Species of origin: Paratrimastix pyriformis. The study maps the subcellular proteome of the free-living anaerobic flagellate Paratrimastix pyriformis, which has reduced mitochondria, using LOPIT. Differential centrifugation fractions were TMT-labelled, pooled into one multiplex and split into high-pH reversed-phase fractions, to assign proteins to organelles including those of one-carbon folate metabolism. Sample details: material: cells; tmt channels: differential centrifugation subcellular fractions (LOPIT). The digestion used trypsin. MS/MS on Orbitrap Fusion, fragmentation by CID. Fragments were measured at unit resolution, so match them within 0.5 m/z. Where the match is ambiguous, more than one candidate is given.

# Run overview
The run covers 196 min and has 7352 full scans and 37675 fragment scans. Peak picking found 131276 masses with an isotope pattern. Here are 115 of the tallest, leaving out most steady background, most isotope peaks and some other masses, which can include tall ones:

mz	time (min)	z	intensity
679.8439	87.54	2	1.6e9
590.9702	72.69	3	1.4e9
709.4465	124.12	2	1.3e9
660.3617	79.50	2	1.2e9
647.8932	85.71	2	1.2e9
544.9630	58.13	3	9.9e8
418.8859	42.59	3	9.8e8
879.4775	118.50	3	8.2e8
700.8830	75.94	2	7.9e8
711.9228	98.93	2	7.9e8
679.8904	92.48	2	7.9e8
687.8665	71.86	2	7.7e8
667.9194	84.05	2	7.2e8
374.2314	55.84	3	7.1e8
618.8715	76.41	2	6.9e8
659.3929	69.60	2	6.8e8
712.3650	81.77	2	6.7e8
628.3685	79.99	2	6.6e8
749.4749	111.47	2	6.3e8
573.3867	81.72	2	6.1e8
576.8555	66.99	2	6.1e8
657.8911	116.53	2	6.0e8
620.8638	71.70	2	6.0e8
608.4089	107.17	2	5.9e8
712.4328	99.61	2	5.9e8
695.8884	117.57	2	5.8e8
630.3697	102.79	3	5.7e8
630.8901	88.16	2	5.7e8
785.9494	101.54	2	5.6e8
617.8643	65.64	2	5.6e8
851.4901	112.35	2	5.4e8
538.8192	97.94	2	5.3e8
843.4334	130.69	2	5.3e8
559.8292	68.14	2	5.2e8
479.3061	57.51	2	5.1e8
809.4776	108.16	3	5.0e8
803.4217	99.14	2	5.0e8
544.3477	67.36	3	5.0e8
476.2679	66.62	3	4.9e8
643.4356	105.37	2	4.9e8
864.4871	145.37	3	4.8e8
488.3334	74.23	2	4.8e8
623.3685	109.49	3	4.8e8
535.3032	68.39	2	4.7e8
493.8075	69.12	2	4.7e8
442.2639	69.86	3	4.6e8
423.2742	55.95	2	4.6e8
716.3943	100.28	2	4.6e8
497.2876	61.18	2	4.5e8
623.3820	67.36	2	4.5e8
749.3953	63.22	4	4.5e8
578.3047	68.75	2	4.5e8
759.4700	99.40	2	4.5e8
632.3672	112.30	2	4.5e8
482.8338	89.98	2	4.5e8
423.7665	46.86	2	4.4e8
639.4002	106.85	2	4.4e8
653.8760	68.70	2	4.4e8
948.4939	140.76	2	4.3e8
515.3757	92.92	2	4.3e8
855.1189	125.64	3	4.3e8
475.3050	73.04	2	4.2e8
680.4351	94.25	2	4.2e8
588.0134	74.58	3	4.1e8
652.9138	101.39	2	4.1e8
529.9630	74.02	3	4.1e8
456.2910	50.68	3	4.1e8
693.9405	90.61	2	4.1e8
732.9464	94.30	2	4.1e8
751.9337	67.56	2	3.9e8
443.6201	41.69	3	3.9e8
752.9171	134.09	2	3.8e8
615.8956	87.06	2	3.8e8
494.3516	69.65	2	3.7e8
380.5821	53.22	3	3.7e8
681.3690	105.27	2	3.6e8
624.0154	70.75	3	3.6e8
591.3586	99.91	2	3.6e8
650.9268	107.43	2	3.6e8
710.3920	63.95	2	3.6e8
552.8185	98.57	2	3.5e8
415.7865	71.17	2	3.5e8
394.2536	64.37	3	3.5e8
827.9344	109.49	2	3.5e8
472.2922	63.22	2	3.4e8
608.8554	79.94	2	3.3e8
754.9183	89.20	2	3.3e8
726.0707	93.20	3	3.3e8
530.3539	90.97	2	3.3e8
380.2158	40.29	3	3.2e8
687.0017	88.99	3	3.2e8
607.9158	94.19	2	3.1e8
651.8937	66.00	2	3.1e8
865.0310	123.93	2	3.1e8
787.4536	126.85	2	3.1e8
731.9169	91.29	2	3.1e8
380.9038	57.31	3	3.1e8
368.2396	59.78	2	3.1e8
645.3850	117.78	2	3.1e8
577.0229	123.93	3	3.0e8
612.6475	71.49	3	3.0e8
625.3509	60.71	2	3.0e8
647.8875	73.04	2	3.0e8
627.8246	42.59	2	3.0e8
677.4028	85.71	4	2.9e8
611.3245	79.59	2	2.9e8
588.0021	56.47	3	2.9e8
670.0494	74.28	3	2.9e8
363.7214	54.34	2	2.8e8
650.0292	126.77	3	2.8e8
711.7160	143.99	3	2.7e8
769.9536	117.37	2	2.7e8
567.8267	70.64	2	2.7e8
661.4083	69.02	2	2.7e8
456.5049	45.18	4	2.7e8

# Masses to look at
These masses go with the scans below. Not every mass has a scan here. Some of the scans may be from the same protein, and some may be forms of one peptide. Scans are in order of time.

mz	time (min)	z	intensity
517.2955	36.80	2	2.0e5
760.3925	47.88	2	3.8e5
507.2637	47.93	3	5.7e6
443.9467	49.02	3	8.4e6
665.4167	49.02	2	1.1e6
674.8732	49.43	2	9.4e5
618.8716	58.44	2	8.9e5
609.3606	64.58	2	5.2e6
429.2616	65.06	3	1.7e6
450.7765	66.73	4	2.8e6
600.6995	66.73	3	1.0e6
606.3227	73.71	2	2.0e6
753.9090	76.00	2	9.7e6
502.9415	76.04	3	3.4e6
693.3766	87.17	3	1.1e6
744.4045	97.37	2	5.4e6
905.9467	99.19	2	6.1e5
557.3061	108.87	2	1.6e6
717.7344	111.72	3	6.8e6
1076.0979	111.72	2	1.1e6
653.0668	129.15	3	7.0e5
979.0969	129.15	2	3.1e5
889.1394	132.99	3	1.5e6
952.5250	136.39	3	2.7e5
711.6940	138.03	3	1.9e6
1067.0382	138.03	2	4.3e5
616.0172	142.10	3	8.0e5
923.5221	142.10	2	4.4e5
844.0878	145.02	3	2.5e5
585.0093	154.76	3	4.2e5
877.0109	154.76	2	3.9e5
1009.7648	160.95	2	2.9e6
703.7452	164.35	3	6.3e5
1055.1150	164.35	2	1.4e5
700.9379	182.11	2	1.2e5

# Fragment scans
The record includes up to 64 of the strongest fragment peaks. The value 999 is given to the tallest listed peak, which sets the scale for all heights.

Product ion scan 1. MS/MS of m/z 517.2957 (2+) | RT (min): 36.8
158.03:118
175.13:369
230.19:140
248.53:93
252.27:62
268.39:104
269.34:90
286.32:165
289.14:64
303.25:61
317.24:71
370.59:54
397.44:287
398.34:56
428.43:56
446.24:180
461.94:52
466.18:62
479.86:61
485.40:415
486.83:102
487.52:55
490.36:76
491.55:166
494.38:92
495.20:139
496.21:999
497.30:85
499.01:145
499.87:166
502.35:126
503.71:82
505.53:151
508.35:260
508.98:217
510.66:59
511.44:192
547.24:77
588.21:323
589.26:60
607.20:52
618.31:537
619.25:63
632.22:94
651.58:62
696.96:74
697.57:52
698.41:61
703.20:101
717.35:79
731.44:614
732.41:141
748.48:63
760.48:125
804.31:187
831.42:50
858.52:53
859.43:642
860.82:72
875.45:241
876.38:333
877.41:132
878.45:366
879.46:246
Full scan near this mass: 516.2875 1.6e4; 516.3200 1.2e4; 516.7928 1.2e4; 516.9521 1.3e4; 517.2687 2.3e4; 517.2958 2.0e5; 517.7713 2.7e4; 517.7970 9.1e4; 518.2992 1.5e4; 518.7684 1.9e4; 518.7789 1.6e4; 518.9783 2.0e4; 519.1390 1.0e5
Assigned peaks: y(1)-NH3 (158.03), y(1) (175.13), a(1) (289.14), y(2) (303.25), b(1) (317.24), b(2) (446.24), precursor-H2O^2 (508.35), b(3) (547.24), y(5) (588.21), y(5) isotope (589.26), b(4) (618.31), b(4) isotope (619.25), y(6) (717.35), b(5) (731.44), b(5) isotope (732.41), a(6) (831.42), b(6) (859.43)
Top hit: (tmt)-SETAIQR [85%]; another sequence or form [15%]
From: Rho GTPase-activating protein 17 (PAPYR_1046, A0ABQ8UU91)

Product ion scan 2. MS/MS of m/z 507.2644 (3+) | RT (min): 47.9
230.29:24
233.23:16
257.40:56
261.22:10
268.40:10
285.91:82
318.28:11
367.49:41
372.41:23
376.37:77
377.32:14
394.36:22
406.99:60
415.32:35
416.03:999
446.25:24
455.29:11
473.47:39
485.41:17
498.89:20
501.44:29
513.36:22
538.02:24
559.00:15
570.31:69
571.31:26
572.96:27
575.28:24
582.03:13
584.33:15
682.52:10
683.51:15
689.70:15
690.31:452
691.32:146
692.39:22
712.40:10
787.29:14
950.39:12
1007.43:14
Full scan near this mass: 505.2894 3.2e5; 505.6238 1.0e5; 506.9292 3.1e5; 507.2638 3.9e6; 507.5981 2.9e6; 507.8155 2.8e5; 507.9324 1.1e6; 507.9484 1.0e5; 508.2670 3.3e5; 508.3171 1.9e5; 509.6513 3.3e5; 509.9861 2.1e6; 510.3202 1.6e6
Assigned peaks: y(2)^2 (257.40), y(3)^2 (285.91), y(4)^2 (367.49), y(1) (376.37), y(1) isotope (377.32), b(5)^2 (394.36), y(5)^2 (416.03), b(2) (446.25), y(6)^2 (473.47), precursor-H2O^3 (501.44), y(2) (513.36), y(7)^2 (538.02), y(3) (570.31), y(3) isotope (571.31), b(8)^2 (572.96), b(3) (575.28), b(4) (690.31), b(4) isotope (691.32), b(6) (950.39), b(7) (1007.43)
Top hit: (tmt)-TDEDPYGHK(tmt) [99%]
From: N-terminal acetyltransferase A complex auxiliary subunit NAA15 (PAPYR_9584, A0ABQ8UAQ7)

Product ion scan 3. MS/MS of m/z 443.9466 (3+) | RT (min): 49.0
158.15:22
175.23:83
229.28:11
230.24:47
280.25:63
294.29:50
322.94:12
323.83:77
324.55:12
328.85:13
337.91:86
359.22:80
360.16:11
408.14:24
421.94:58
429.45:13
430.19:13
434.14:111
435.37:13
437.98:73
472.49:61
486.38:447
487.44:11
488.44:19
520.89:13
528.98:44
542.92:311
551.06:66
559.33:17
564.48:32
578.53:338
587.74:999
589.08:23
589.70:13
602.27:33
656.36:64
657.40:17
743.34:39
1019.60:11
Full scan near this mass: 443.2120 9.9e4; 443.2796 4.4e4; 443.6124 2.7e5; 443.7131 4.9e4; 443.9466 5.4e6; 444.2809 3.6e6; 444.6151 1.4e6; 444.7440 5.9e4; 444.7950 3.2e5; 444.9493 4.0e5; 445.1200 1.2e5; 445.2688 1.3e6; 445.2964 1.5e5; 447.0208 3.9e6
Assigned peaks: y(1)-NH3 (158.15), y(1) (175.23), y(5)^2 (280.25), b(1)^2 (294.29), b(2)^2 (337.91), y(3) (359.22), y(3) isotope (360.16), b(4)^2 (421.94), b(5)^2 (486.38), b(6)^2 (542.92), b(7)^2 (578.53), b(1) (587.74), y(6) (656.36), y(6) isotope (657.40), y(7) (743.34)
Top hit: (tmt)-K(tmt)SPAELAR [99%]
From: N-terminal acetyltransferase A complex auxiliary subunit NAA15 (PAPYR_9584, A0ABQ8UAQ7)

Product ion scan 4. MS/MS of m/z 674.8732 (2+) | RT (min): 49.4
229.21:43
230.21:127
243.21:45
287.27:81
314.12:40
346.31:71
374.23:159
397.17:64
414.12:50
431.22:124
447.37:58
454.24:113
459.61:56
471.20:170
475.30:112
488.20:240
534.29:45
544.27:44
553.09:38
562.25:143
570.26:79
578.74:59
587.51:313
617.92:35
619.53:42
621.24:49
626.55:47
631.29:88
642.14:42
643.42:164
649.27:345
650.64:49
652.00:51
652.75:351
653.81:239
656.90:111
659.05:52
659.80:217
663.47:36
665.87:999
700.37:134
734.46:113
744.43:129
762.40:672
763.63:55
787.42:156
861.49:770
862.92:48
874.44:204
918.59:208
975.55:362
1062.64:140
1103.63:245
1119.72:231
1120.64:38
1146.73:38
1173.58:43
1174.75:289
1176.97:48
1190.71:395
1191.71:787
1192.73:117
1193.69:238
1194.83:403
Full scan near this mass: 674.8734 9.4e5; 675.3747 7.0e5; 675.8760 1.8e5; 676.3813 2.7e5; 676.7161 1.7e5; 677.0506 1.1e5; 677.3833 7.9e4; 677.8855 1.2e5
Assigned peaks: y(2)-NH3 (229.21), b(1) (287.27), a(2) (346.31), y(3) or b(2) (374.23), y(4) (431.22), a(3) (447.37), y(5)-NH3 (471.20), b(3) (475.30), y(5) (488.20), a(4) (534.29), b(4)-H2O (544.27), b(4) (562.25), y(6)-NH3 (570.26), y(6) (587.51), b(5)-H2O (631.29), b(5) (649.27), precursor-H2O^2 (665.87), y(7) (700.37), a(6) (734.46), b(6)-H2O (744.43), b(6) (762.40), y(8) (787.42), b(7) (861.49), y(9) (874.44), b(8) (918.59), y(10) (975.55), y(11) (1062.64), b(10) (1103.63), a(11) (1146.73), b(11) (1174.75)
Top hit: (tmt)-GSTSSLVGGQAR [99%]
From: Rho GTPase-activating protein 17 (PAPYR_1046, A0ABQ8UU91)

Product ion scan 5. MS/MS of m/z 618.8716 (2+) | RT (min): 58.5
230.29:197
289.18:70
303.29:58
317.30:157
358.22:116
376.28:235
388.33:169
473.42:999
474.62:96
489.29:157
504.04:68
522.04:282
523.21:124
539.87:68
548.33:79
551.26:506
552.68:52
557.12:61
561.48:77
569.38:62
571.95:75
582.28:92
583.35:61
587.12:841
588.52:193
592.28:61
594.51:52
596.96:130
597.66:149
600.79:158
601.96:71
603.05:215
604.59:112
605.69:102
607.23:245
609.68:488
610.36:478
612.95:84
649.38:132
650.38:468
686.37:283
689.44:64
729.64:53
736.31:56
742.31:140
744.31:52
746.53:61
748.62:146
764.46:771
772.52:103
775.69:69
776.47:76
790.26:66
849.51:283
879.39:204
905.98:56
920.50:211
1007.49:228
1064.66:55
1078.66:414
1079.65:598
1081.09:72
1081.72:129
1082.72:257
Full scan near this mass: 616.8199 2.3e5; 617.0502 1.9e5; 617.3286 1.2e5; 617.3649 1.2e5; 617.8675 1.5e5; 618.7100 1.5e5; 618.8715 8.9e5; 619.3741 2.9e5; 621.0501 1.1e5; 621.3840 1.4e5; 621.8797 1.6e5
Assigned peaks: b(1) (358.22), y(1) (376.28), b(2) (489.29), y(3) (548.33), b(3) (588.52), precursor-H2O^2 (609.68), y(4) (649.38), b(4) (689.44), y(5) (748.62), b(5)-H2O (772.52), b(5) (790.26), y(6) (879.39)
Top hit: (tmt)-QMVTTAK(tmt) [99%]
From: Rho GTPase-activating protein 17 (PAPYR_1046, A0ABQ8UU91)

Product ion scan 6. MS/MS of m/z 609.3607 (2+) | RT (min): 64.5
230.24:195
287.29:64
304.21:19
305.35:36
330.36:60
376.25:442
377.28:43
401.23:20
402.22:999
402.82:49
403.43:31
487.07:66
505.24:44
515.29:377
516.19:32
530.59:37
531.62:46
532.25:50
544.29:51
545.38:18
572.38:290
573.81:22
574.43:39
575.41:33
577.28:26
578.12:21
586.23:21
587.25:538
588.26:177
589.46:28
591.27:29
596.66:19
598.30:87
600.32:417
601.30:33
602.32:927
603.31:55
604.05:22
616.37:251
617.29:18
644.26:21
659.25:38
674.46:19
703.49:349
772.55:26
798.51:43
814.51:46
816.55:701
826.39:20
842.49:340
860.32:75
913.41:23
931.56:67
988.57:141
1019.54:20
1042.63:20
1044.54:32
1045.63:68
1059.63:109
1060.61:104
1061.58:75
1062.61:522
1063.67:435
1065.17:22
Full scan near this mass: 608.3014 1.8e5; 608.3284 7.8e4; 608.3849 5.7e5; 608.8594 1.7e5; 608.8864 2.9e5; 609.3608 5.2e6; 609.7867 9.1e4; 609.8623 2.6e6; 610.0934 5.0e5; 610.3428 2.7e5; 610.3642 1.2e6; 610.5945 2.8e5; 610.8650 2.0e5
Assigned peaks: b(1) (287.29), y(1) (376.25), y(1) isotope (377.28), b(2) (402.22), y(2) (505.24), b(3) (515.29), b(3) isotope (516.19), b(4)-H2O (598.30), precursor-H2O^2 (600.32), y(3) (602.32), y(3) isotope (603.31), b(4) (616.37), b(4) isotope (617.29), y(4) (703.49), y(5)-H2O (798.51), a(6) (814.51), y(5) (816.55), b(6) (842.49), y(6) (931.56)
Top hit: (tmt)-GDLTPEK(tmt) [99%]
From: N-terminal acetyltransferase A complex auxiliary subunit NAA15 (PAPYR_9584, A0ABQ8UAQ7)

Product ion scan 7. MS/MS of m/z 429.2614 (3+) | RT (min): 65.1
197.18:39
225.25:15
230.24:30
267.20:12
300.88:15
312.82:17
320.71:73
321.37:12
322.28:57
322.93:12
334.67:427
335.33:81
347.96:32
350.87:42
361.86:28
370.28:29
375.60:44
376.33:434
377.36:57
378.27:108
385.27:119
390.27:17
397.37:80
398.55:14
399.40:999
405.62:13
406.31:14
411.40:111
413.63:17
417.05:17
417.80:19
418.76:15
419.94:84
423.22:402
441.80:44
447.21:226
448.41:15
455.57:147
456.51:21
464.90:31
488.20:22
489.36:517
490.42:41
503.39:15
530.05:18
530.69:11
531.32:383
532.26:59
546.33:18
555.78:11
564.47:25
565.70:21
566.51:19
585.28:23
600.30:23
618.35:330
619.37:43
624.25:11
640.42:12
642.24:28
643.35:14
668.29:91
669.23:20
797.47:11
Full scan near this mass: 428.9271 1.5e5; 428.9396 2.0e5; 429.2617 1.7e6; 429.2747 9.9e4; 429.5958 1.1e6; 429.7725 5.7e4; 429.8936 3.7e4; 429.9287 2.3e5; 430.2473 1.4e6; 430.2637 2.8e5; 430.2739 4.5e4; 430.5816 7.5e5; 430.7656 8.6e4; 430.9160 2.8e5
Assigned peaks: b(4)^2 (334.67), y(1) (376.33), y(1) isotope (377.36), y(4)^2 (378.27), b(5)^2 (399.40), precursor-H2O^3 (423.22), b(6)-H2O^2 or b(6)-NH3^2 (447.21), b(6)^2 (455.57), y(2) (489.36), y(2) isotope (490.42), b(3) (531.32), b(3) isotope (532.26), y(3)-H2O (600.30), y(3) (618.35), y(3) isotope (619.37), b(4) (668.29), b(4) isotope (669.23)
Top hit: (tmt)-GLMHEIK(tmt) [95%]
From: Rho GTPase-activating protein 17 (PAPYR_1046, A0ABQ8UU91)

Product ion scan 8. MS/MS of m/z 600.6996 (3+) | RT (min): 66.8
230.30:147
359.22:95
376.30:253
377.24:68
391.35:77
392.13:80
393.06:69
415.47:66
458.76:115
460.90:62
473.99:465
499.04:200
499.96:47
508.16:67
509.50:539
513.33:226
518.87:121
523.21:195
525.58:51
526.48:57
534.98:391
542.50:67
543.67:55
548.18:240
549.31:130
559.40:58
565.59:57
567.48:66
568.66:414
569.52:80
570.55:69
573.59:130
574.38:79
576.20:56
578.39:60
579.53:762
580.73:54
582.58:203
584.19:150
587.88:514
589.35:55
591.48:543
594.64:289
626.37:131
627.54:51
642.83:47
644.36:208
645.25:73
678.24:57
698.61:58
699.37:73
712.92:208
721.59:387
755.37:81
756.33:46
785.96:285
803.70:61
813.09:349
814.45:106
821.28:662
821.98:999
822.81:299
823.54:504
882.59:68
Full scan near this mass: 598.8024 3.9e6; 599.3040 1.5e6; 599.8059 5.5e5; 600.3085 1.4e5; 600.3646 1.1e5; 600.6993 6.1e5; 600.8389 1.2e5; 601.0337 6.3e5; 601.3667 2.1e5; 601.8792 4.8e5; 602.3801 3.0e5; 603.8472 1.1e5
Assigned peaks: b(1) (359.22), y(1) (376.30), y(1) isotope (377.24), b(4)^2 (458.76), y(2) (513.33), b(5)^2 (523.21), b(3) (559.40), b(6)^2 (587.88), y(3) (626.37), y(3) isotope (627.54), b(7)^2 (644.36), y(8)^2 (721.59), y(4) (755.37), y(4) isotope (756.33)
Top hit: (tmt)-ESIK(tmt)EELHK(tmt) [99%]
From: Phospholipid/glycerol acyltransferase domain-containing protein (PAPYR_1783, A0ABQ8US52)

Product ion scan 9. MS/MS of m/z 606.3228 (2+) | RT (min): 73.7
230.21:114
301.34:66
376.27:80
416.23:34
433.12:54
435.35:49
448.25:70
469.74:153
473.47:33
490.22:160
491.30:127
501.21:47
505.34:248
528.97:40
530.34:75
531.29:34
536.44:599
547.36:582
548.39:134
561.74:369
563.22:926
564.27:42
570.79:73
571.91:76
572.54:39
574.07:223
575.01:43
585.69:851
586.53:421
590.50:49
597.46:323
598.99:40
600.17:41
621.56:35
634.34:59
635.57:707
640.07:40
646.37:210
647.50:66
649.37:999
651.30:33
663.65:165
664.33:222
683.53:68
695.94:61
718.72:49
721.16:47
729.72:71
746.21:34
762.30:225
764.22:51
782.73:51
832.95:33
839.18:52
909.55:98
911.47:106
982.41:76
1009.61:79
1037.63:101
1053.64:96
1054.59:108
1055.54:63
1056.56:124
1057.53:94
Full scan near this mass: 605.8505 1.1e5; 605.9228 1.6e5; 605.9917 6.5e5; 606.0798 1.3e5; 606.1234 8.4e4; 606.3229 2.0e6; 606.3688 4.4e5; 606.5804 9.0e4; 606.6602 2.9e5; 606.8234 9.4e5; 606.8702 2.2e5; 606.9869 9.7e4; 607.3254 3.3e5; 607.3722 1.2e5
Assigned peaks: b(1) (301.34), b(2) (448.25), b(3) (563.22), b(3) isotope (564.27), precursor-H2O^2 (597.46), b(4) (634.34), y(5) (649.37), b(5) (762.30), b(6) (909.55), y(7) (911.47), b(7) (1037.63)
Top hit: (tmt)-AFDAQFQR [95%]
From: Rho GTPase-activating protein 17 (PAPYR_1046, A0ABQ8UU91)

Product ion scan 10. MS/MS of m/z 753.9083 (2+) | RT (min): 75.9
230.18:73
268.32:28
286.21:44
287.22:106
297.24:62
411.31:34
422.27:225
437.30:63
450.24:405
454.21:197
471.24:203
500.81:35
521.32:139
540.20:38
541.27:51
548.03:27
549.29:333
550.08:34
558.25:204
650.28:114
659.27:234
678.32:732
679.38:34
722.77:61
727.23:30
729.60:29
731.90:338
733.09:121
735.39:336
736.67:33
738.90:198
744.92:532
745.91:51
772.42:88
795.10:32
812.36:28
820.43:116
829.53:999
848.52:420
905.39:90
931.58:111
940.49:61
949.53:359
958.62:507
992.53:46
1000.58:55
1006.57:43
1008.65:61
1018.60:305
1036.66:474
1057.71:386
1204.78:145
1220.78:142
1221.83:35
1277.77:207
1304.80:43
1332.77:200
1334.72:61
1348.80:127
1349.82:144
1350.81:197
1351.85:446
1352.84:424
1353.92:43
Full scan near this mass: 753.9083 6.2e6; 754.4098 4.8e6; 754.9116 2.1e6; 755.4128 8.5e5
Assigned peaks: y(2)-NH3 (286.21), b(1) (287.22), a(2) (422.27), b(2) (450.24), y(4)-NH3 (454.21), y(4) (471.24), a(3) (521.32), y(5)-H2O (540.20), y(5)-NH3 (541.27), b(3) (549.29), y(5) (558.25), a(4) (650.28), y(6) (659.27), b(4) (678.32), b(4) isotope (679.38), b(5) (735.39), precursor-H2O^2 (744.92), y(7) (772.42), y(8)-NH3 (812.36), a(6) (820.43), y(8) (829.53), b(6) (848.52), b(7)-H2O (931.58), y(9)-H2O (940.49), b(7) (949.53), y(9) (958.62), a(8) (1008.65), b(8)-H2O (1018.60), b(8) (1036.66), y(10) (1057.71), b(10) (1204.78), y(11) (1220.78), y(11) isotope (1221.83), a(11) (1304.80), b(11) (1332.77)
Top hit: (tmt)-GYVEGLTSPAQR [99%]
From: N-terminal acetyltransferase A complex auxiliary subunit NAA15 (PAPYR_9584, A0ABQ8UAQ7)

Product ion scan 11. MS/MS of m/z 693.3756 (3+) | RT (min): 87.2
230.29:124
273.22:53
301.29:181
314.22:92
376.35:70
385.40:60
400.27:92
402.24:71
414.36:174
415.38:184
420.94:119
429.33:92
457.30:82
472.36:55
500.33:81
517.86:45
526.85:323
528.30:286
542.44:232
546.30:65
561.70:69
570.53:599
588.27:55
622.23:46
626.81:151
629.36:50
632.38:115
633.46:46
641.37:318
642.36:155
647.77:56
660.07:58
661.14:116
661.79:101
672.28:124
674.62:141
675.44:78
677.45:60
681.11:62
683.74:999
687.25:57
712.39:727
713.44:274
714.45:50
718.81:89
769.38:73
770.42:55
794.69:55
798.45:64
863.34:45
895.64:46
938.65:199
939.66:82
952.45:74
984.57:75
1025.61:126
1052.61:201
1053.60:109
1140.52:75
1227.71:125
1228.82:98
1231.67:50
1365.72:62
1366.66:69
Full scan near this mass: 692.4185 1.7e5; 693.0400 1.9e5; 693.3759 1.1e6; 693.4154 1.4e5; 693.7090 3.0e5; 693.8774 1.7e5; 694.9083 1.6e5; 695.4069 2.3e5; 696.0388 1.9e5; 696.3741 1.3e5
Assigned peaks: y(6)^2 (385.40), y(7)^2 (420.94), y(4) (472.36), y(9)-H2O^2 (517.86), y(9)^2 (526.85), b(4) (542.44), y(10)^2 (570.53), y(5) (632.38), y(5) isotope (633.46), b(5) (641.37), b(5) isotope (642.36), y(12)^2 (683.74), precursor-H2O^3 (687.25), b(6) (712.39), b(6) isotope (713.44), y(13)^2 (718.81), y(6) (769.38), b(16)^2 (895.64), b(8) (938.65), b(8) isotope (939.66), b(9) (1025.61), y(9) (1052.61), y(9) isotope (1053.60), y(12) (1365.72)
Top hit: (tmt)-GALAVAPESPDAHC(cam)ALIR as its M+1 isotope [98%]
From: N-terminal acetyltransferase A complex auxiliary subunit NAA15 (PAPYR_9584, A0ABQ8UAQ7)

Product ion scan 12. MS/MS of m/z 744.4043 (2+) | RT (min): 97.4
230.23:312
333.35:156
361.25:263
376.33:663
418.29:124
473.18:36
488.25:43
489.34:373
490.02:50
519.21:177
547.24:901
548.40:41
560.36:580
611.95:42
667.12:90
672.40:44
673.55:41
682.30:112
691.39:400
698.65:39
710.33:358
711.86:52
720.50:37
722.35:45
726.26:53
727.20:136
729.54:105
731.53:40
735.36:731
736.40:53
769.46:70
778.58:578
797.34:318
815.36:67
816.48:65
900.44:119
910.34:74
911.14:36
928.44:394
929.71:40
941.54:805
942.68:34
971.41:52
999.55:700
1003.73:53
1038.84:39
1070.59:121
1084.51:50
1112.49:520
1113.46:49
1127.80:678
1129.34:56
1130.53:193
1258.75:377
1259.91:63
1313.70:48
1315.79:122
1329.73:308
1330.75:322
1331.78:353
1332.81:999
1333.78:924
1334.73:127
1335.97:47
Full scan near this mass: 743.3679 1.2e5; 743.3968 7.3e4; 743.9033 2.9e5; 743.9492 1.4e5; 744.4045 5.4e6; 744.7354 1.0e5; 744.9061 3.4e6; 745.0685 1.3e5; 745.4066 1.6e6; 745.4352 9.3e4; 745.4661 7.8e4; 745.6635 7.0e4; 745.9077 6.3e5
Assigned peaks: a(1) (333.35), b(1) (361.25), y(1) (376.33), b(2) (418.29), y(2) (489.34), a(3) (519.21), b(3) (547.24), b(3) isotope (548.40), y(3) (560.36), a(4) (682.30), y(4) (691.39), b(4) (710.33), precursor-H2O^2 (735.36), a(5) (769.46), y(5) (778.58), b(5) (797.34), a(6) (900.44), b(6)-H2O (910.34), b(6)-H2O isotope (911.14), b(6) (928.44), y(6) (941.54), y(6) isotope (942.68), a(7) (971.41), b(7) (999.55), y(7) (1070.59), a(8) (1084.51), b(8) (1112.49), b(8) isotope (1113.46)
Top hit: (tmt)-MGEYSMALK(tmt) [99%]
From: N-terminal acetyltransferase A complex auxiliary subunit NAA15 (PAPYR_9584, A0ABQ8UAQ7)

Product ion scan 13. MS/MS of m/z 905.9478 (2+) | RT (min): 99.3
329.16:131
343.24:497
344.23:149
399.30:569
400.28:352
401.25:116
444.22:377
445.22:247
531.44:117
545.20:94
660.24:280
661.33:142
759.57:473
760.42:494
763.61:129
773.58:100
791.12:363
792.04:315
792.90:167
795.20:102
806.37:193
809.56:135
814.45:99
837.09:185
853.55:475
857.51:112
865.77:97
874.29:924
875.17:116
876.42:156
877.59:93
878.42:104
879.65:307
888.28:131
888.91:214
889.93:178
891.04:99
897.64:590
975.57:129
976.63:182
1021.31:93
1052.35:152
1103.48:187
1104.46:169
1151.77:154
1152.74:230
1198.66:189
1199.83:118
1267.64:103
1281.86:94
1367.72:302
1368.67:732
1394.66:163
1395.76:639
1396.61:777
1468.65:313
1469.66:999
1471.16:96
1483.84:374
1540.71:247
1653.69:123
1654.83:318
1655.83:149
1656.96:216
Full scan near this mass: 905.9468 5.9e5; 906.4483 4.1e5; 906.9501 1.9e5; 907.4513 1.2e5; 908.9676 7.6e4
Assigned peaks: b(1) (329.16), y(3) (343.24), b(2) (444.22), b(3) (531.44), y(5) (545.20), b(4) (660.24), b(4) isotope (661.33), b(5) (791.12), a(6) (876.42), b(7) (975.57), b(8) (1103.48), y(10) (1151.77), y(12) (1367.72), b(11) (1468.65)
Top hit: (tmt)-VDSEMLAQYSDAPR [80%]; another sequence or form [20%]
From: Uncharacterized protein (PAPYR_2431, A0ABQ8UTG7), if the peptide is right

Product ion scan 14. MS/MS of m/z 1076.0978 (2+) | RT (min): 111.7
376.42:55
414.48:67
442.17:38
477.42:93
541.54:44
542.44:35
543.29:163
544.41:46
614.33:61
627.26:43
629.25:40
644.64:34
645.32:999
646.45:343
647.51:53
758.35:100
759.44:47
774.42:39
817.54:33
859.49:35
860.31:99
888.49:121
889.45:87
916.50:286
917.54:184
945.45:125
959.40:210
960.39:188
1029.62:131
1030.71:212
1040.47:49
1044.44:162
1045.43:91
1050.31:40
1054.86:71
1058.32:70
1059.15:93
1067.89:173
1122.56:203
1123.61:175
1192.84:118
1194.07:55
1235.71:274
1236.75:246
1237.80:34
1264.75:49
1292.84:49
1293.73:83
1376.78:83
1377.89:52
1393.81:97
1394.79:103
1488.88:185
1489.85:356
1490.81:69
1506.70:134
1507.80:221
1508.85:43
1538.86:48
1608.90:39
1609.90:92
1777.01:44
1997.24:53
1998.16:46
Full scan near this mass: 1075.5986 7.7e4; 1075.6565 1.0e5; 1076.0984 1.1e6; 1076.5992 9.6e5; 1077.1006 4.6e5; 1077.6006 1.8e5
Assigned peaks: y(1) (376.42), b(2) (414.48), y(2) (477.42), b(3) (543.29), b(3) isotope (544.41), b(4) (614.33), y(4)-H2O (627.26), y(4) (645.32), y(4) isotope (646.45), y(5) (758.35), y(5) isotope (759.44), b(5) (774.42), y(6) (859.49), a(6) or y(14)-H2O^2 (860.31), b(6) (888.49), b(6) isotope (889.45), y(7) (916.50), y(7) isotope (917.54), b(7) (959.40), y(8) (1029.62), precursor-NH3^2 (1067.89), b(8) (1122.56), b(8) isotope (1123.61), y(9) (1192.84), b(9) (1235.71), b(9) isotope (1236.75), a(10) (1264.75), b(10) (1292.84), b(11)-NH3 (1376.78), b(11) (1393.81), b(11) isotope (1394.79), b(12)-H2O (1488.88), b(12)-NH3 (1489.85), b(12)-NH3 isotope (1490.81), b(12) (1506.70), y(13) (1608.90)
Top hit: (tmt)-ALEAC(cam)NAYLGTIPATK(tmt) [99%]
From: N-terminal acetyltransferase A complex auxiliary subunit NAA15 (PAPYR_9584, A0ABQ8UAQ7)

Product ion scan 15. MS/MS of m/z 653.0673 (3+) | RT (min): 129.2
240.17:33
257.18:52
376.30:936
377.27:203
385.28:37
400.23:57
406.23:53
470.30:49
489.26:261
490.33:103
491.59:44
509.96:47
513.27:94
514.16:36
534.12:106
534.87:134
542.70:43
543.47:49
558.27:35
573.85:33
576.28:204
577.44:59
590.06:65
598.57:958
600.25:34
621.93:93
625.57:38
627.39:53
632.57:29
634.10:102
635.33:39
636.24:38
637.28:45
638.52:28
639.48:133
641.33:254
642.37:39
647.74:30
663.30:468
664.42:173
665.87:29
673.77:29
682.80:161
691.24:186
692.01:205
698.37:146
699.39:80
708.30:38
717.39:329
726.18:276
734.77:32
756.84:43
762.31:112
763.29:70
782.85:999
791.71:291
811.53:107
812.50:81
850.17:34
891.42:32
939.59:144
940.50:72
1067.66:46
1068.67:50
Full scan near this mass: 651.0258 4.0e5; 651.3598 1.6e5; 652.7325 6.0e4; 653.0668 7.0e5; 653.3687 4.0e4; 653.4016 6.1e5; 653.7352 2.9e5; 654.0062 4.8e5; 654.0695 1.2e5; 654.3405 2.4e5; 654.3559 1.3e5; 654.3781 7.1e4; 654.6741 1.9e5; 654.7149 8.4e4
Assigned peaks: y(1) (376.30), y(1) isotope (377.27), b(2) (400.23), b(7)^2 (470.30), y(2) (489.26), y(2) isotope (490.33), y(7)^2 (509.96), b(3) (513.27), b(3) isotope (514.16), b(8)^2 (534.12), y(3)-H2O (558.27), y(8)^2 (573.85), y(3) (576.28), y(3) isotope (577.44), b(9)^2 (598.57), y(4) (663.30), y(4) isotope (664.42), b(11)-H2O^2 or b(11)-NH3^2 (682.80), b(11)^2 (691.24), b(5) (698.37), b(5) isotope (699.39), y(5) (762.31), y(5) isotope (763.29), b(13)-H2O^2 (782.85), b(13)^2 (791.71), b(6) (811.53), b(7) (939.59), b(7) isotope (940.50), b(8) (1067.66)
Top hit: (tmt)-GIIGQLQQQVSSLK(tmt) [99%]
From: Uncharacterized protein (PAPYR_4171, A0ABQ8UKN8)

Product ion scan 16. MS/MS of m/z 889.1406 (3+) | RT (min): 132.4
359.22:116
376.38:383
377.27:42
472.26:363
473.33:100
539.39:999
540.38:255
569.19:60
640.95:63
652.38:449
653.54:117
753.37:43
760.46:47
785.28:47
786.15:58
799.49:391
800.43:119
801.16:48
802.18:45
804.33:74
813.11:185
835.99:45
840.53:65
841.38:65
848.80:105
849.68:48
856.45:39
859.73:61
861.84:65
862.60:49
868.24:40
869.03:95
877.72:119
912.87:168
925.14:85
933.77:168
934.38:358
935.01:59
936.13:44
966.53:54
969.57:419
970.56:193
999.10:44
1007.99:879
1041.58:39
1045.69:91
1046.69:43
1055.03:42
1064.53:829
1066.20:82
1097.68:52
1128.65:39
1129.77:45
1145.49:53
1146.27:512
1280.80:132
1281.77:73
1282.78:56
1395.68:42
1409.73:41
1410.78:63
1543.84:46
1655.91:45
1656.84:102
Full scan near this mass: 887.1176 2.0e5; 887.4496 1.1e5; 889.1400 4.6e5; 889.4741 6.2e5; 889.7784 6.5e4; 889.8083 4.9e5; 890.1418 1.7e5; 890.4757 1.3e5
Assigned peaks: b(1) (359.22), y(1) (376.38), y(1) isotope (377.27), b(2) (472.26), b(2) isotope (473.33), y(2) (539.39), y(2) isotope (540.38), b(10)^2 (640.95), y(3) (652.38), y(3) isotope (653.54), b(5) (753.37), b(12)-H2O^2 (760.46), y(4) (799.49), b(13)^2 (813.11), b(6) (840.53), y(12)^2 (848.80), b(14)^2 (877.72), b(15)-H2O^2 (925.14), b(15)^2 (934.38), b(7) (969.57), b(7) isotope (970.56), b(16)^2 (1007.99), y(6) (1041.58), b(17)-H2O^2 (1055.03), b(17)^2 (1064.53), y(17)^2 (1097.68), y(7) (1128.65), b(10) (1280.80), b(10) isotope (1281.77), b(11) (1409.73)
Top hit: (tmt)-ELPPSSEPDVEQSELFLYK(tmt) [99%]
From: N-terminal acetyltransferase A complex auxiliary subunit NAA15 (PAPYR_9584, A0ABQ8UAQ7)

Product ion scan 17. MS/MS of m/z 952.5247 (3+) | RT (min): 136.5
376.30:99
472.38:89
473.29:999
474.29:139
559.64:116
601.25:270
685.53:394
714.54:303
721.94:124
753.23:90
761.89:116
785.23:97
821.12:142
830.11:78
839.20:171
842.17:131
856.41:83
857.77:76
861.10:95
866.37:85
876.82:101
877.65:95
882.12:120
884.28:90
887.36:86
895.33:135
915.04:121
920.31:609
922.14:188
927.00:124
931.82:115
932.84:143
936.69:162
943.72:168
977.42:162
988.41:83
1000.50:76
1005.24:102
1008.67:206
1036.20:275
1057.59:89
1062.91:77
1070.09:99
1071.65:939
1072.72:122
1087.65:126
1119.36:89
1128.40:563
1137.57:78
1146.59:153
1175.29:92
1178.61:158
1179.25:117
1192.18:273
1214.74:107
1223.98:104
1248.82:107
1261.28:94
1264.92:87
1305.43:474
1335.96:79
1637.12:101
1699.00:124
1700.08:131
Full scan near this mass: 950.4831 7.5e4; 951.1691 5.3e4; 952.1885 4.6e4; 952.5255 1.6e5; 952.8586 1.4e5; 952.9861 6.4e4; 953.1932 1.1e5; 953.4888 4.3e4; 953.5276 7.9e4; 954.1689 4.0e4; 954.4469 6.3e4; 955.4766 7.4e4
Assigned peaks: y(1) (376.30), y(2) (473.29), y(2) isotope (474.29), y(3) (601.25), b(5) (685.53), y(4) (714.54), y(6) (856.41), b(16)-H2O^2 (927.00), b(17)^2 (1000.50), b(8) (1008.67), b(18)^2 (1036.20), b(19)^2 (1071.65), b(20)-H2O^2 (1119.36), b(20)^2 (1128.40), y(20)-H2O^2 (1175.29), b(21)^2 (1192.18), b(10) (1264.92), b(11) (1335.96)
Top hit: (tmt)-ATSPVPLIQQADGEFSEAALQPK(tmt) [99%]
From: Rho GTPase-activating protein 17 (PAPYR_1046, A0ABQ8UU91)

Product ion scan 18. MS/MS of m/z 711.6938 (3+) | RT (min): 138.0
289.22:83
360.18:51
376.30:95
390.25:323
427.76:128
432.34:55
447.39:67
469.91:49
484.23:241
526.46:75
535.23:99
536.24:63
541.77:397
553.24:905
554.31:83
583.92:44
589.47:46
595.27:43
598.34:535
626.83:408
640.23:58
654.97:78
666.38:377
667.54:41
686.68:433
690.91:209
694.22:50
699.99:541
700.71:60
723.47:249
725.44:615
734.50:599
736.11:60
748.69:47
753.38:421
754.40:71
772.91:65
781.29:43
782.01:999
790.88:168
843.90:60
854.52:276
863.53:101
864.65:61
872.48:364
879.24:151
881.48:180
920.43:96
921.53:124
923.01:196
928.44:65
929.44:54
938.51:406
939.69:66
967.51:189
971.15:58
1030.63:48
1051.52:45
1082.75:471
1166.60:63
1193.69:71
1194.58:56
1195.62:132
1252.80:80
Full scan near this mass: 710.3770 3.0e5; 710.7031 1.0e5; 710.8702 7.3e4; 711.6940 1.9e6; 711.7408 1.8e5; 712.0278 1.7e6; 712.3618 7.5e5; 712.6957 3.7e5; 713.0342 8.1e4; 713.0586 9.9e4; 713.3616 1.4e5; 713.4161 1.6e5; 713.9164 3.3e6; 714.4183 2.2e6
Assigned peaks: y(2) (289.22), y(3) (390.25), b(5)^2 (427.76), y(8)^2 (469.91), y(9)^2 (526.46), y(4)-H2O (535.23), b(7)^2 (541.77), y(4) (553.24), y(4) isotope (554.31), y(10)^2 (583.92), b(8)-H2O^2 (589.47), b(3) (595.27), b(8)^2 (598.34), b(9)^2 (626.83), y(5) (666.38), y(5) isotope (667.54), b(10)^2 (690.91), b(4) (723.47), b(11)-H2O^2 (725.44), b(11)^2 (734.50), y(6) (753.38), y(6) isotope (754.40), b(12)-H2O^2 (782.01), b(12)^2 (790.88), b(5) (854.52), b(13)-H2O^2 or y(7)-H2O (863.53), b(13)^2 (872.48), y(7) (881.48), y(8)-NH3 (921.53), b(14)^2 (923.01), y(8) (938.51), y(8) isotope (939.69), b(6) (967.51), b(15)-H2O^2 (971.15), y(9) (1051.52), y(10) (1166.60), b(8) (1195.62), b(9) (1252.80)
Top hit: (tmt)-AYMQMLDLGQSIYTNR [99%]
From: N-terminal acetyltransferase A complex auxiliary subunit NAA15 (PAPYR_9584, A0ABQ8UAQ7)

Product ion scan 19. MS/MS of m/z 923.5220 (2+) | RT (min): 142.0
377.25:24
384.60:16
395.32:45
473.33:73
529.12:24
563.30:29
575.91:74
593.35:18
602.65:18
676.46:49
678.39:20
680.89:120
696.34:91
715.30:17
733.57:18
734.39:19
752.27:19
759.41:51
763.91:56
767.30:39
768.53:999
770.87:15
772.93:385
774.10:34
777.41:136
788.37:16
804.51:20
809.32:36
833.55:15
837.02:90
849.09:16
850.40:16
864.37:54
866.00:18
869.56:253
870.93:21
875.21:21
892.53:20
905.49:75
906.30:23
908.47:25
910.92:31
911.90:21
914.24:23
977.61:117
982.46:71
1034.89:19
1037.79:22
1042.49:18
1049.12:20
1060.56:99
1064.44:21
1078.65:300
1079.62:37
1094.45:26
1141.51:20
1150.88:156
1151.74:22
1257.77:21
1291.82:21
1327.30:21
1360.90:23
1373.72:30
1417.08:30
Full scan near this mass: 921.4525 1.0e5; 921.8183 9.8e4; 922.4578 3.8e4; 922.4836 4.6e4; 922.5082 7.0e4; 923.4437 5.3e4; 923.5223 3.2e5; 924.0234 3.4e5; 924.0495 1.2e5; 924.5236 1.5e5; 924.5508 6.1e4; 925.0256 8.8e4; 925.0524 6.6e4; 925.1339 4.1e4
Assigned peaks: y(2) (473.33), y(9)^2 (575.91), b(6)-H2O (678.39), y(11)^2 (680.89), b(6) (696.34), y(5) (768.53), y(13)^2 (772.93), y(14)^2 (837.02), b(8) (864.37), y(6) (869.56), b(9) (977.61), b(10)-H2O (1060.56), b(10) (1078.65), b(10) isotope (1079.62), y(9) (1150.88), y(9) isotope (1151.74), y(11) (1360.90), b(13) (1373.72)
Top hit: (ac)-MQPSPLPALTPPTPK(tmt) [99%]
From: Phospholipid/glycerol acyltransferase domain-containing protein (PAPYR_1783, A0ABQ8US52)

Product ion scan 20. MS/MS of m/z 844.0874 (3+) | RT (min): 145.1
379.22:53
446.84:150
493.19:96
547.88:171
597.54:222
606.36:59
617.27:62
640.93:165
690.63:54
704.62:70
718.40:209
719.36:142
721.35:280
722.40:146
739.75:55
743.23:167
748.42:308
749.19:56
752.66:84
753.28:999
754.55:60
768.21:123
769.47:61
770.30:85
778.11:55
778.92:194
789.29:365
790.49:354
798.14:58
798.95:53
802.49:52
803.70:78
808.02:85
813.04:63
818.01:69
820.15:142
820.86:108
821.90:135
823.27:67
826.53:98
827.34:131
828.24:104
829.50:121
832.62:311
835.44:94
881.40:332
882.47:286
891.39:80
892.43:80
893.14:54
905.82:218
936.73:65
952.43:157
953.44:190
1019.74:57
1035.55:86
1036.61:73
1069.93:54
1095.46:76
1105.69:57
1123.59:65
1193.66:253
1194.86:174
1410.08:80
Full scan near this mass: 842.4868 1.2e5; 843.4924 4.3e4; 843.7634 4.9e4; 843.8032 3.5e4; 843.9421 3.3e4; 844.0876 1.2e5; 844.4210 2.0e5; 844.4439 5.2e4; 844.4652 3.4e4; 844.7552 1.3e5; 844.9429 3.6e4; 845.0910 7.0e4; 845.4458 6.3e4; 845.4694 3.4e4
Assigned peaks: y(3) (379.22), y(4) (493.19), b(8)^2 (547.88), b(9)^2 (597.54), y(5) (606.36), b(10)^2 (640.93), y(6) (721.35), y(6) isotope (722.40), b(12)^2 (748.42), y(15)^2 (754.55), y(7)-H2O (802.49), b(14)^2 (820.86), y(8) (891.39), b(16)^2 (905.82), b(18)^2 (1019.74), y(10) (1035.55), b(9) (1193.66), b(9) isotope (1194.86)
Top hit: (tmt)-SLEADFMAVSQSGSAVDLNGFR [90%]
From: EF-hand domain-containing protein (PAPYR_6433, A0ABQ8UF50)

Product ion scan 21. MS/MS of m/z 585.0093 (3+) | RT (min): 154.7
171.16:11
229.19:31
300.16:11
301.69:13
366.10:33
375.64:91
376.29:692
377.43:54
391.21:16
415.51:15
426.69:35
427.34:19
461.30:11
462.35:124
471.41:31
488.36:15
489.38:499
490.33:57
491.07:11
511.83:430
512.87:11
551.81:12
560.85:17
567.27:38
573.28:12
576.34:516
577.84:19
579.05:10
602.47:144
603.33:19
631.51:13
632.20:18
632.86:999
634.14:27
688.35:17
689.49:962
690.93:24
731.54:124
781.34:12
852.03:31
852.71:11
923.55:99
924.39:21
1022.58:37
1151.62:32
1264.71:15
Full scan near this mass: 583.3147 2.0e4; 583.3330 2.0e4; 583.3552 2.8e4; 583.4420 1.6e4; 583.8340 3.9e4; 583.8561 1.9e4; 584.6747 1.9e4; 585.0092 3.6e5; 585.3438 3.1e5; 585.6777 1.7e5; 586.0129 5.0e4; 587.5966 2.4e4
Assigned peaks: y(1) (376.29), y(1) isotope (377.43), b(5)^2 (426.69), b(6)^2 (462.35), y(2)-H2O (471.41), y(2) (489.38), y(2) isotope (490.33), b(7)^2 (511.83), b(8)-H2O^2 (567.27), b(8)^2 (576.34), y(3) (602.47), y(3) isotope (603.33), b(9)^2 (632.86), b(10)^2 (689.49), y(4) (731.54), b(6) (923.55), b(6) isotope (924.39), b(7) (1022.58), b(8) (1151.62), b(9) (1264.71)
Top hit: (tmt)-YWMAAAVELIK(tmt) [99%]
From: N-terminal acetyltransferase A complex auxiliary subunit NAA15 (PAPYR_9584, A0ABQ8UAQ7)

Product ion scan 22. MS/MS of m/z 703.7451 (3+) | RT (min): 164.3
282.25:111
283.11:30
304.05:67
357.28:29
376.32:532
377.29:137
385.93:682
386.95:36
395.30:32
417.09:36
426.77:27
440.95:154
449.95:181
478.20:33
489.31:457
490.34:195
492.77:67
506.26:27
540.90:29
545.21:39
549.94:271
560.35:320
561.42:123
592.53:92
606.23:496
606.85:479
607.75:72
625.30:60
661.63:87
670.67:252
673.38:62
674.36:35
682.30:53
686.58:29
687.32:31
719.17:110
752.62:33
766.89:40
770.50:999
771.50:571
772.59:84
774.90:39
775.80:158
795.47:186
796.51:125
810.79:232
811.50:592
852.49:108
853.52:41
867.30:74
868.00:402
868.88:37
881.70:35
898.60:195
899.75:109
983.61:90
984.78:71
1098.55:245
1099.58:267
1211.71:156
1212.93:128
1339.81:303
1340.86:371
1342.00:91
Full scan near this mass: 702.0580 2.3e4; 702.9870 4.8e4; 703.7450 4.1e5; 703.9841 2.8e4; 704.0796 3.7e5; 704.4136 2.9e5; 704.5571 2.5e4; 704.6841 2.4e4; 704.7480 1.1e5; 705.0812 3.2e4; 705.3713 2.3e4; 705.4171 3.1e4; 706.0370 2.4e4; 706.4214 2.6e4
Assigned peaks: y(1) (376.32), y(5)^2 (385.93), y(6)^2 (449.95), b(2) (478.20), y(2) (489.31), y(2) isotope (490.34), y(7)^2 (506.26), b(8)-H2O^2 (540.90), b(8)^2 (549.94), y(3) (560.35), y(3) isotope (561.42), b(9)^2 (606.23), b(3) (625.30), b(10)-H2O^2 (661.63), b(10)^2 (670.67), y(4) (673.38), y(4) isotope (674.36), b(4) (682.30), b(11)^2 (719.17), y(5)-H2O (752.62), y(5) (770.50), y(5) isotope (771.50), b(12)^2 (775.80), b(5) (795.47), b(13)^2 (810.79), b(6) (852.49), b(6) isotope (853.52), y(6) (898.60), y(6) isotope (899.75), b(7) (983.61), b(7) isotope (984.78), b(8) (1098.55), b(9) (1211.71), b(10) (1339.81)
Top hit: (tmt)-FTFGLGMDIQPLALK(tmt) [99%]
From: Phospholipid/glycerol acyltransferase domain-containing protein (PAPYR_1783, A0ABQ8US52)

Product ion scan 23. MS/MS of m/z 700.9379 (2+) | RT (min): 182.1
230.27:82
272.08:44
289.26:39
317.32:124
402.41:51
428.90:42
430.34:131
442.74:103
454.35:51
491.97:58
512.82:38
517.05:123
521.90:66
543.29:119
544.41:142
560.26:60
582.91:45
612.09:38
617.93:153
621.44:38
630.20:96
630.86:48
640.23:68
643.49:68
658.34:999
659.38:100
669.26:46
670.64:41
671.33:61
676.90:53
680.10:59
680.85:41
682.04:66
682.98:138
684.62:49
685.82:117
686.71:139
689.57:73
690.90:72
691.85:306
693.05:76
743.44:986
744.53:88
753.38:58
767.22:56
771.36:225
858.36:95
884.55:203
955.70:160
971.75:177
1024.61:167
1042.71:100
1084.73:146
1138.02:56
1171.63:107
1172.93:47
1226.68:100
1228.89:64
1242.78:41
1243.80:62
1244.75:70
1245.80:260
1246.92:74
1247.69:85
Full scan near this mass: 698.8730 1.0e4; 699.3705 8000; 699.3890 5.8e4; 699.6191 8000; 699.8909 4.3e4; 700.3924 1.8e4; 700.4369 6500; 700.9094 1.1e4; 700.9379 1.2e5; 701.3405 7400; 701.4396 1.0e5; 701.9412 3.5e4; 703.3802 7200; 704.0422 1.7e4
Assigned peaks: a(1) (289.26), b(1) (317.32), a(2) (402.41), b(2) (430.34), y(5) (517.05), b(3) (543.29), y(6) or a(4) (630.20), b(4)-H2O (640.23), b(4) (658.34), b(4) isotope (659.38), precursor-H2O^2 (691.85), y(7) (743.44), y(7) isotope (744.53), b(5)-H2O (753.38), b(5) (771.36), y(8) (858.36), b(6) (884.55), b(7) (955.70), y(9) (971.75), b(8)-H2O (1024.61), b(8) (1042.71), y(10) (1084.73), b(10) (1226.68)
Top hit: (tmt)-SLLDLIASLAR [99%]
From: Uncharacterized protein (PAPYR_8888, A0ABQ8U9Q1)

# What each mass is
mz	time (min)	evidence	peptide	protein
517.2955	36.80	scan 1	(tmt)-SETAIQR	Rho GTPase-activating protein 17 (A0ABQ8UU91)
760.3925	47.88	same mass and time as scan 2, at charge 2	(tmt)-TDEDPYGHK(tmt)	N-terminal acetyltransferase A complex auxiliary subunit NAA15 (A0ABQ8UAQ7)
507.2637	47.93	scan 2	(tmt)-TDEDPYGHK(tmt)	N-terminal acetyltransferase A complex auxiliary subunit NAA15 (A0ABQ8UAQ7)
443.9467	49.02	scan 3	(tmt)-K(tmt)SPAELAR	N-terminal acetyltransferase A complex auxiliary subunit NAA15 (A0ABQ8UAQ7)
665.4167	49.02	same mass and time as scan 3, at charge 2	(tmt)-K(tmt)SPAELAR	N-terminal acetyltransferase A complex auxiliary subunit NAA15 (A0ABQ8UAQ7)
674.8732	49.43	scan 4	(tmt)-GSTSSLVGGQAR	Rho GTPase-activating protein 17 (A0ABQ8UU91)
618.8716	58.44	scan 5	(tmt)-QMVTTAK(tmt)	Rho GTPase-activating protein 17 (A0ABQ8UU91)
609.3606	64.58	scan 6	(tmt)-GDLTPEK(tmt)	N-terminal acetyltransferase A complex auxiliary subunit NAA15 (A0ABQ8UAQ7)
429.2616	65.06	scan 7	(tmt)-GLMHEIK(tmt)	Rho GTPase-activating protein 17 (A0ABQ8UU91)
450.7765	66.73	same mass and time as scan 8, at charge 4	(tmt)-ESIK(tmt)EELHK(tmt)	Phospholipid/glycerol acyltransferase domain-containing protein (A0ABQ8US52)
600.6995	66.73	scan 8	(tmt)-ESIK(tmt)EELHK(tmt)	Phospholipid/glycerol acyltransferase domain-containing protein (A0ABQ8US52)
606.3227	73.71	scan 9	(tmt)-AFDAQFQR	Rho GTPase-activating protein 17 (A0ABQ8UU91)
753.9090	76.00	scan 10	(tmt)-GYVEGLTSPAQR	N-terminal acetyltransferase A complex auxiliary subunit NAA15 (A0ABQ8UAQ7)
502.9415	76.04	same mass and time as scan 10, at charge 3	(tmt)-GYVEGLTSPAQR	N-terminal acetyltransferase A complex auxiliary subunit NAA15 (A0ABQ8UAQ7)
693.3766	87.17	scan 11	(tmt)-GALAVAPESPDAHC(cam)ALIR as its M+1 isotope	N-terminal acetyltransferase A complex auxiliary subunit NAA15 (A0ABQ8UAQ7)
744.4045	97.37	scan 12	(tmt)-MGEYSMALK(tmt)	N-terminal acetyltransferase A complex auxiliary subunit NAA15 (A0ABQ8UAQ7)
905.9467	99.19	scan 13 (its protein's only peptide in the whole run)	(tmt)-VDSEMLAQYSDAPR (uncertain)	Uncharacterized protein (A0ABQ8UTG7), if the peptide is right (rests on one peptide)
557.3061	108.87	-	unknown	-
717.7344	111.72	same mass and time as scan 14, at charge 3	(tmt)-ALEAC(cam)NAYLGTIPATK(tmt)	N-terminal acetyltransferase A complex auxiliary subunit NAA15 (A0ABQ8UAQ7)
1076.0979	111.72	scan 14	(tmt)-ALEAC(cam)NAYLGTIPATK(tmt)	N-terminal acetyltransferase A complex auxiliary subunit NAA15 (A0ABQ8UAQ7)
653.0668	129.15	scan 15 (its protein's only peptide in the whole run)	(tmt)-GIIGQLQQQVSSLK(tmt)	Uncharacterized protein (A0ABQ8UKN8) (rests on one peptide)
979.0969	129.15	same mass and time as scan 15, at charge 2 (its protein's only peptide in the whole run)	(tmt)-GIIGQLQQQVSSLK(tmt)	Uncharacterized protein (A0ABQ8UKN8) (rests on one peptide)
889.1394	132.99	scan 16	(tmt)-ELPPSSEPDVEQSELFLYK(tmt)	N-terminal acetyltransferase A complex auxiliary subunit NAA15 (A0ABQ8UAQ7)
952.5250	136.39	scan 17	(tmt)-ATSPVPLIQQADGEFSEAALQPK(tmt)	Rho GTPase-activating protein 17 (A0ABQ8UU91)
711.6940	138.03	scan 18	(tmt)-AYMQMLDLGQSIYTNR	N-terminal acetyltransferase A complex auxiliary subunit NAA15 (A0ABQ8UAQ7)
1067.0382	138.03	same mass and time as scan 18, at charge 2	(tmt)-AYMQMLDLGQSIYTNR	N-terminal acetyltransferase A complex auxiliary subunit NAA15 (A0ABQ8UAQ7)
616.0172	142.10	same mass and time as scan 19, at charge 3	(ac)-MQPSPLPALTPPTPK(tmt)	Phospholipid/glycerol acyltransferase domain-containing protein (A0ABQ8US52)
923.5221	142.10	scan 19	(ac)-MQPSPLPALTPPTPK(tmt)	Phospholipid/glycerol acyltransferase domain-containing protein (A0ABQ8US52)
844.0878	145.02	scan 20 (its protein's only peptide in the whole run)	(tmt)-SLEADFMAVSQSGSAVDLNGFR	EF-hand domain-containing protein (A0ABQ8UF50) (rests on one peptide)
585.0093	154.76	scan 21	(tmt)-YWMAAAVELIK(tmt)	N-terminal acetyltransferase A complex auxiliary subunit NAA15 (A0ABQ8UAQ7)
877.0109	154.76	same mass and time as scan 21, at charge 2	(tmt)-YWMAAAVELIK(tmt)	N-terminal acetyltransferase A complex auxiliary subunit NAA15 (A0ABQ8UAQ7)
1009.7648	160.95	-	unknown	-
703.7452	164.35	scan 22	(tmt)-FTFGLGMDIQPLALK(tmt)	Phospholipid/glycerol acyltransferase domain-containing protein (A0ABQ8US52)
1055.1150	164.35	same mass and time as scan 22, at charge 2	(tmt)-FTFGLGMDIQPLALK(tmt)	Phospholipid/glycerol acyltransferase domain-containing protein (A0ABQ8US52)
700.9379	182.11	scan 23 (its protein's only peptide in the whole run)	(tmt)-SLLDLIASLAR	Uncharacterized protein (A0ABQ8U9Q1) (rests on one peptide)

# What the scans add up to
- Scans 1, 4, 5, 7, 9 and 17: 6 peptides of Rho GTPase-activating protein 17 (PAPYR_1046, A0ABQ8UU91). These scans cover residues 234-256, 494-500, 564-585 and 844-855 of its 1591 residues.
- Scans 2, 3, 6, 10, 11, 12, 14, 16, 18 and 21: 10 peptides of N-terminal acetyltransferase A complex auxiliary subunit NAA15 (PAPYR_9584, A0ABQ8UAQ7). These scans cover residues 171-186, 188-206, 282-288, 366-377, 515-523, 554-580, 596-603, 709-717 and 767-784 of its 982 residues.
- Scans 8, 19 and 22: 3 peptides of Phospholipid/glycerol acyltransferase domain-containing protein (PAPYR_1783, A0ABQ8US52). These scans cover residues 1-15, 173-181 and 207-221 of its 264 residues.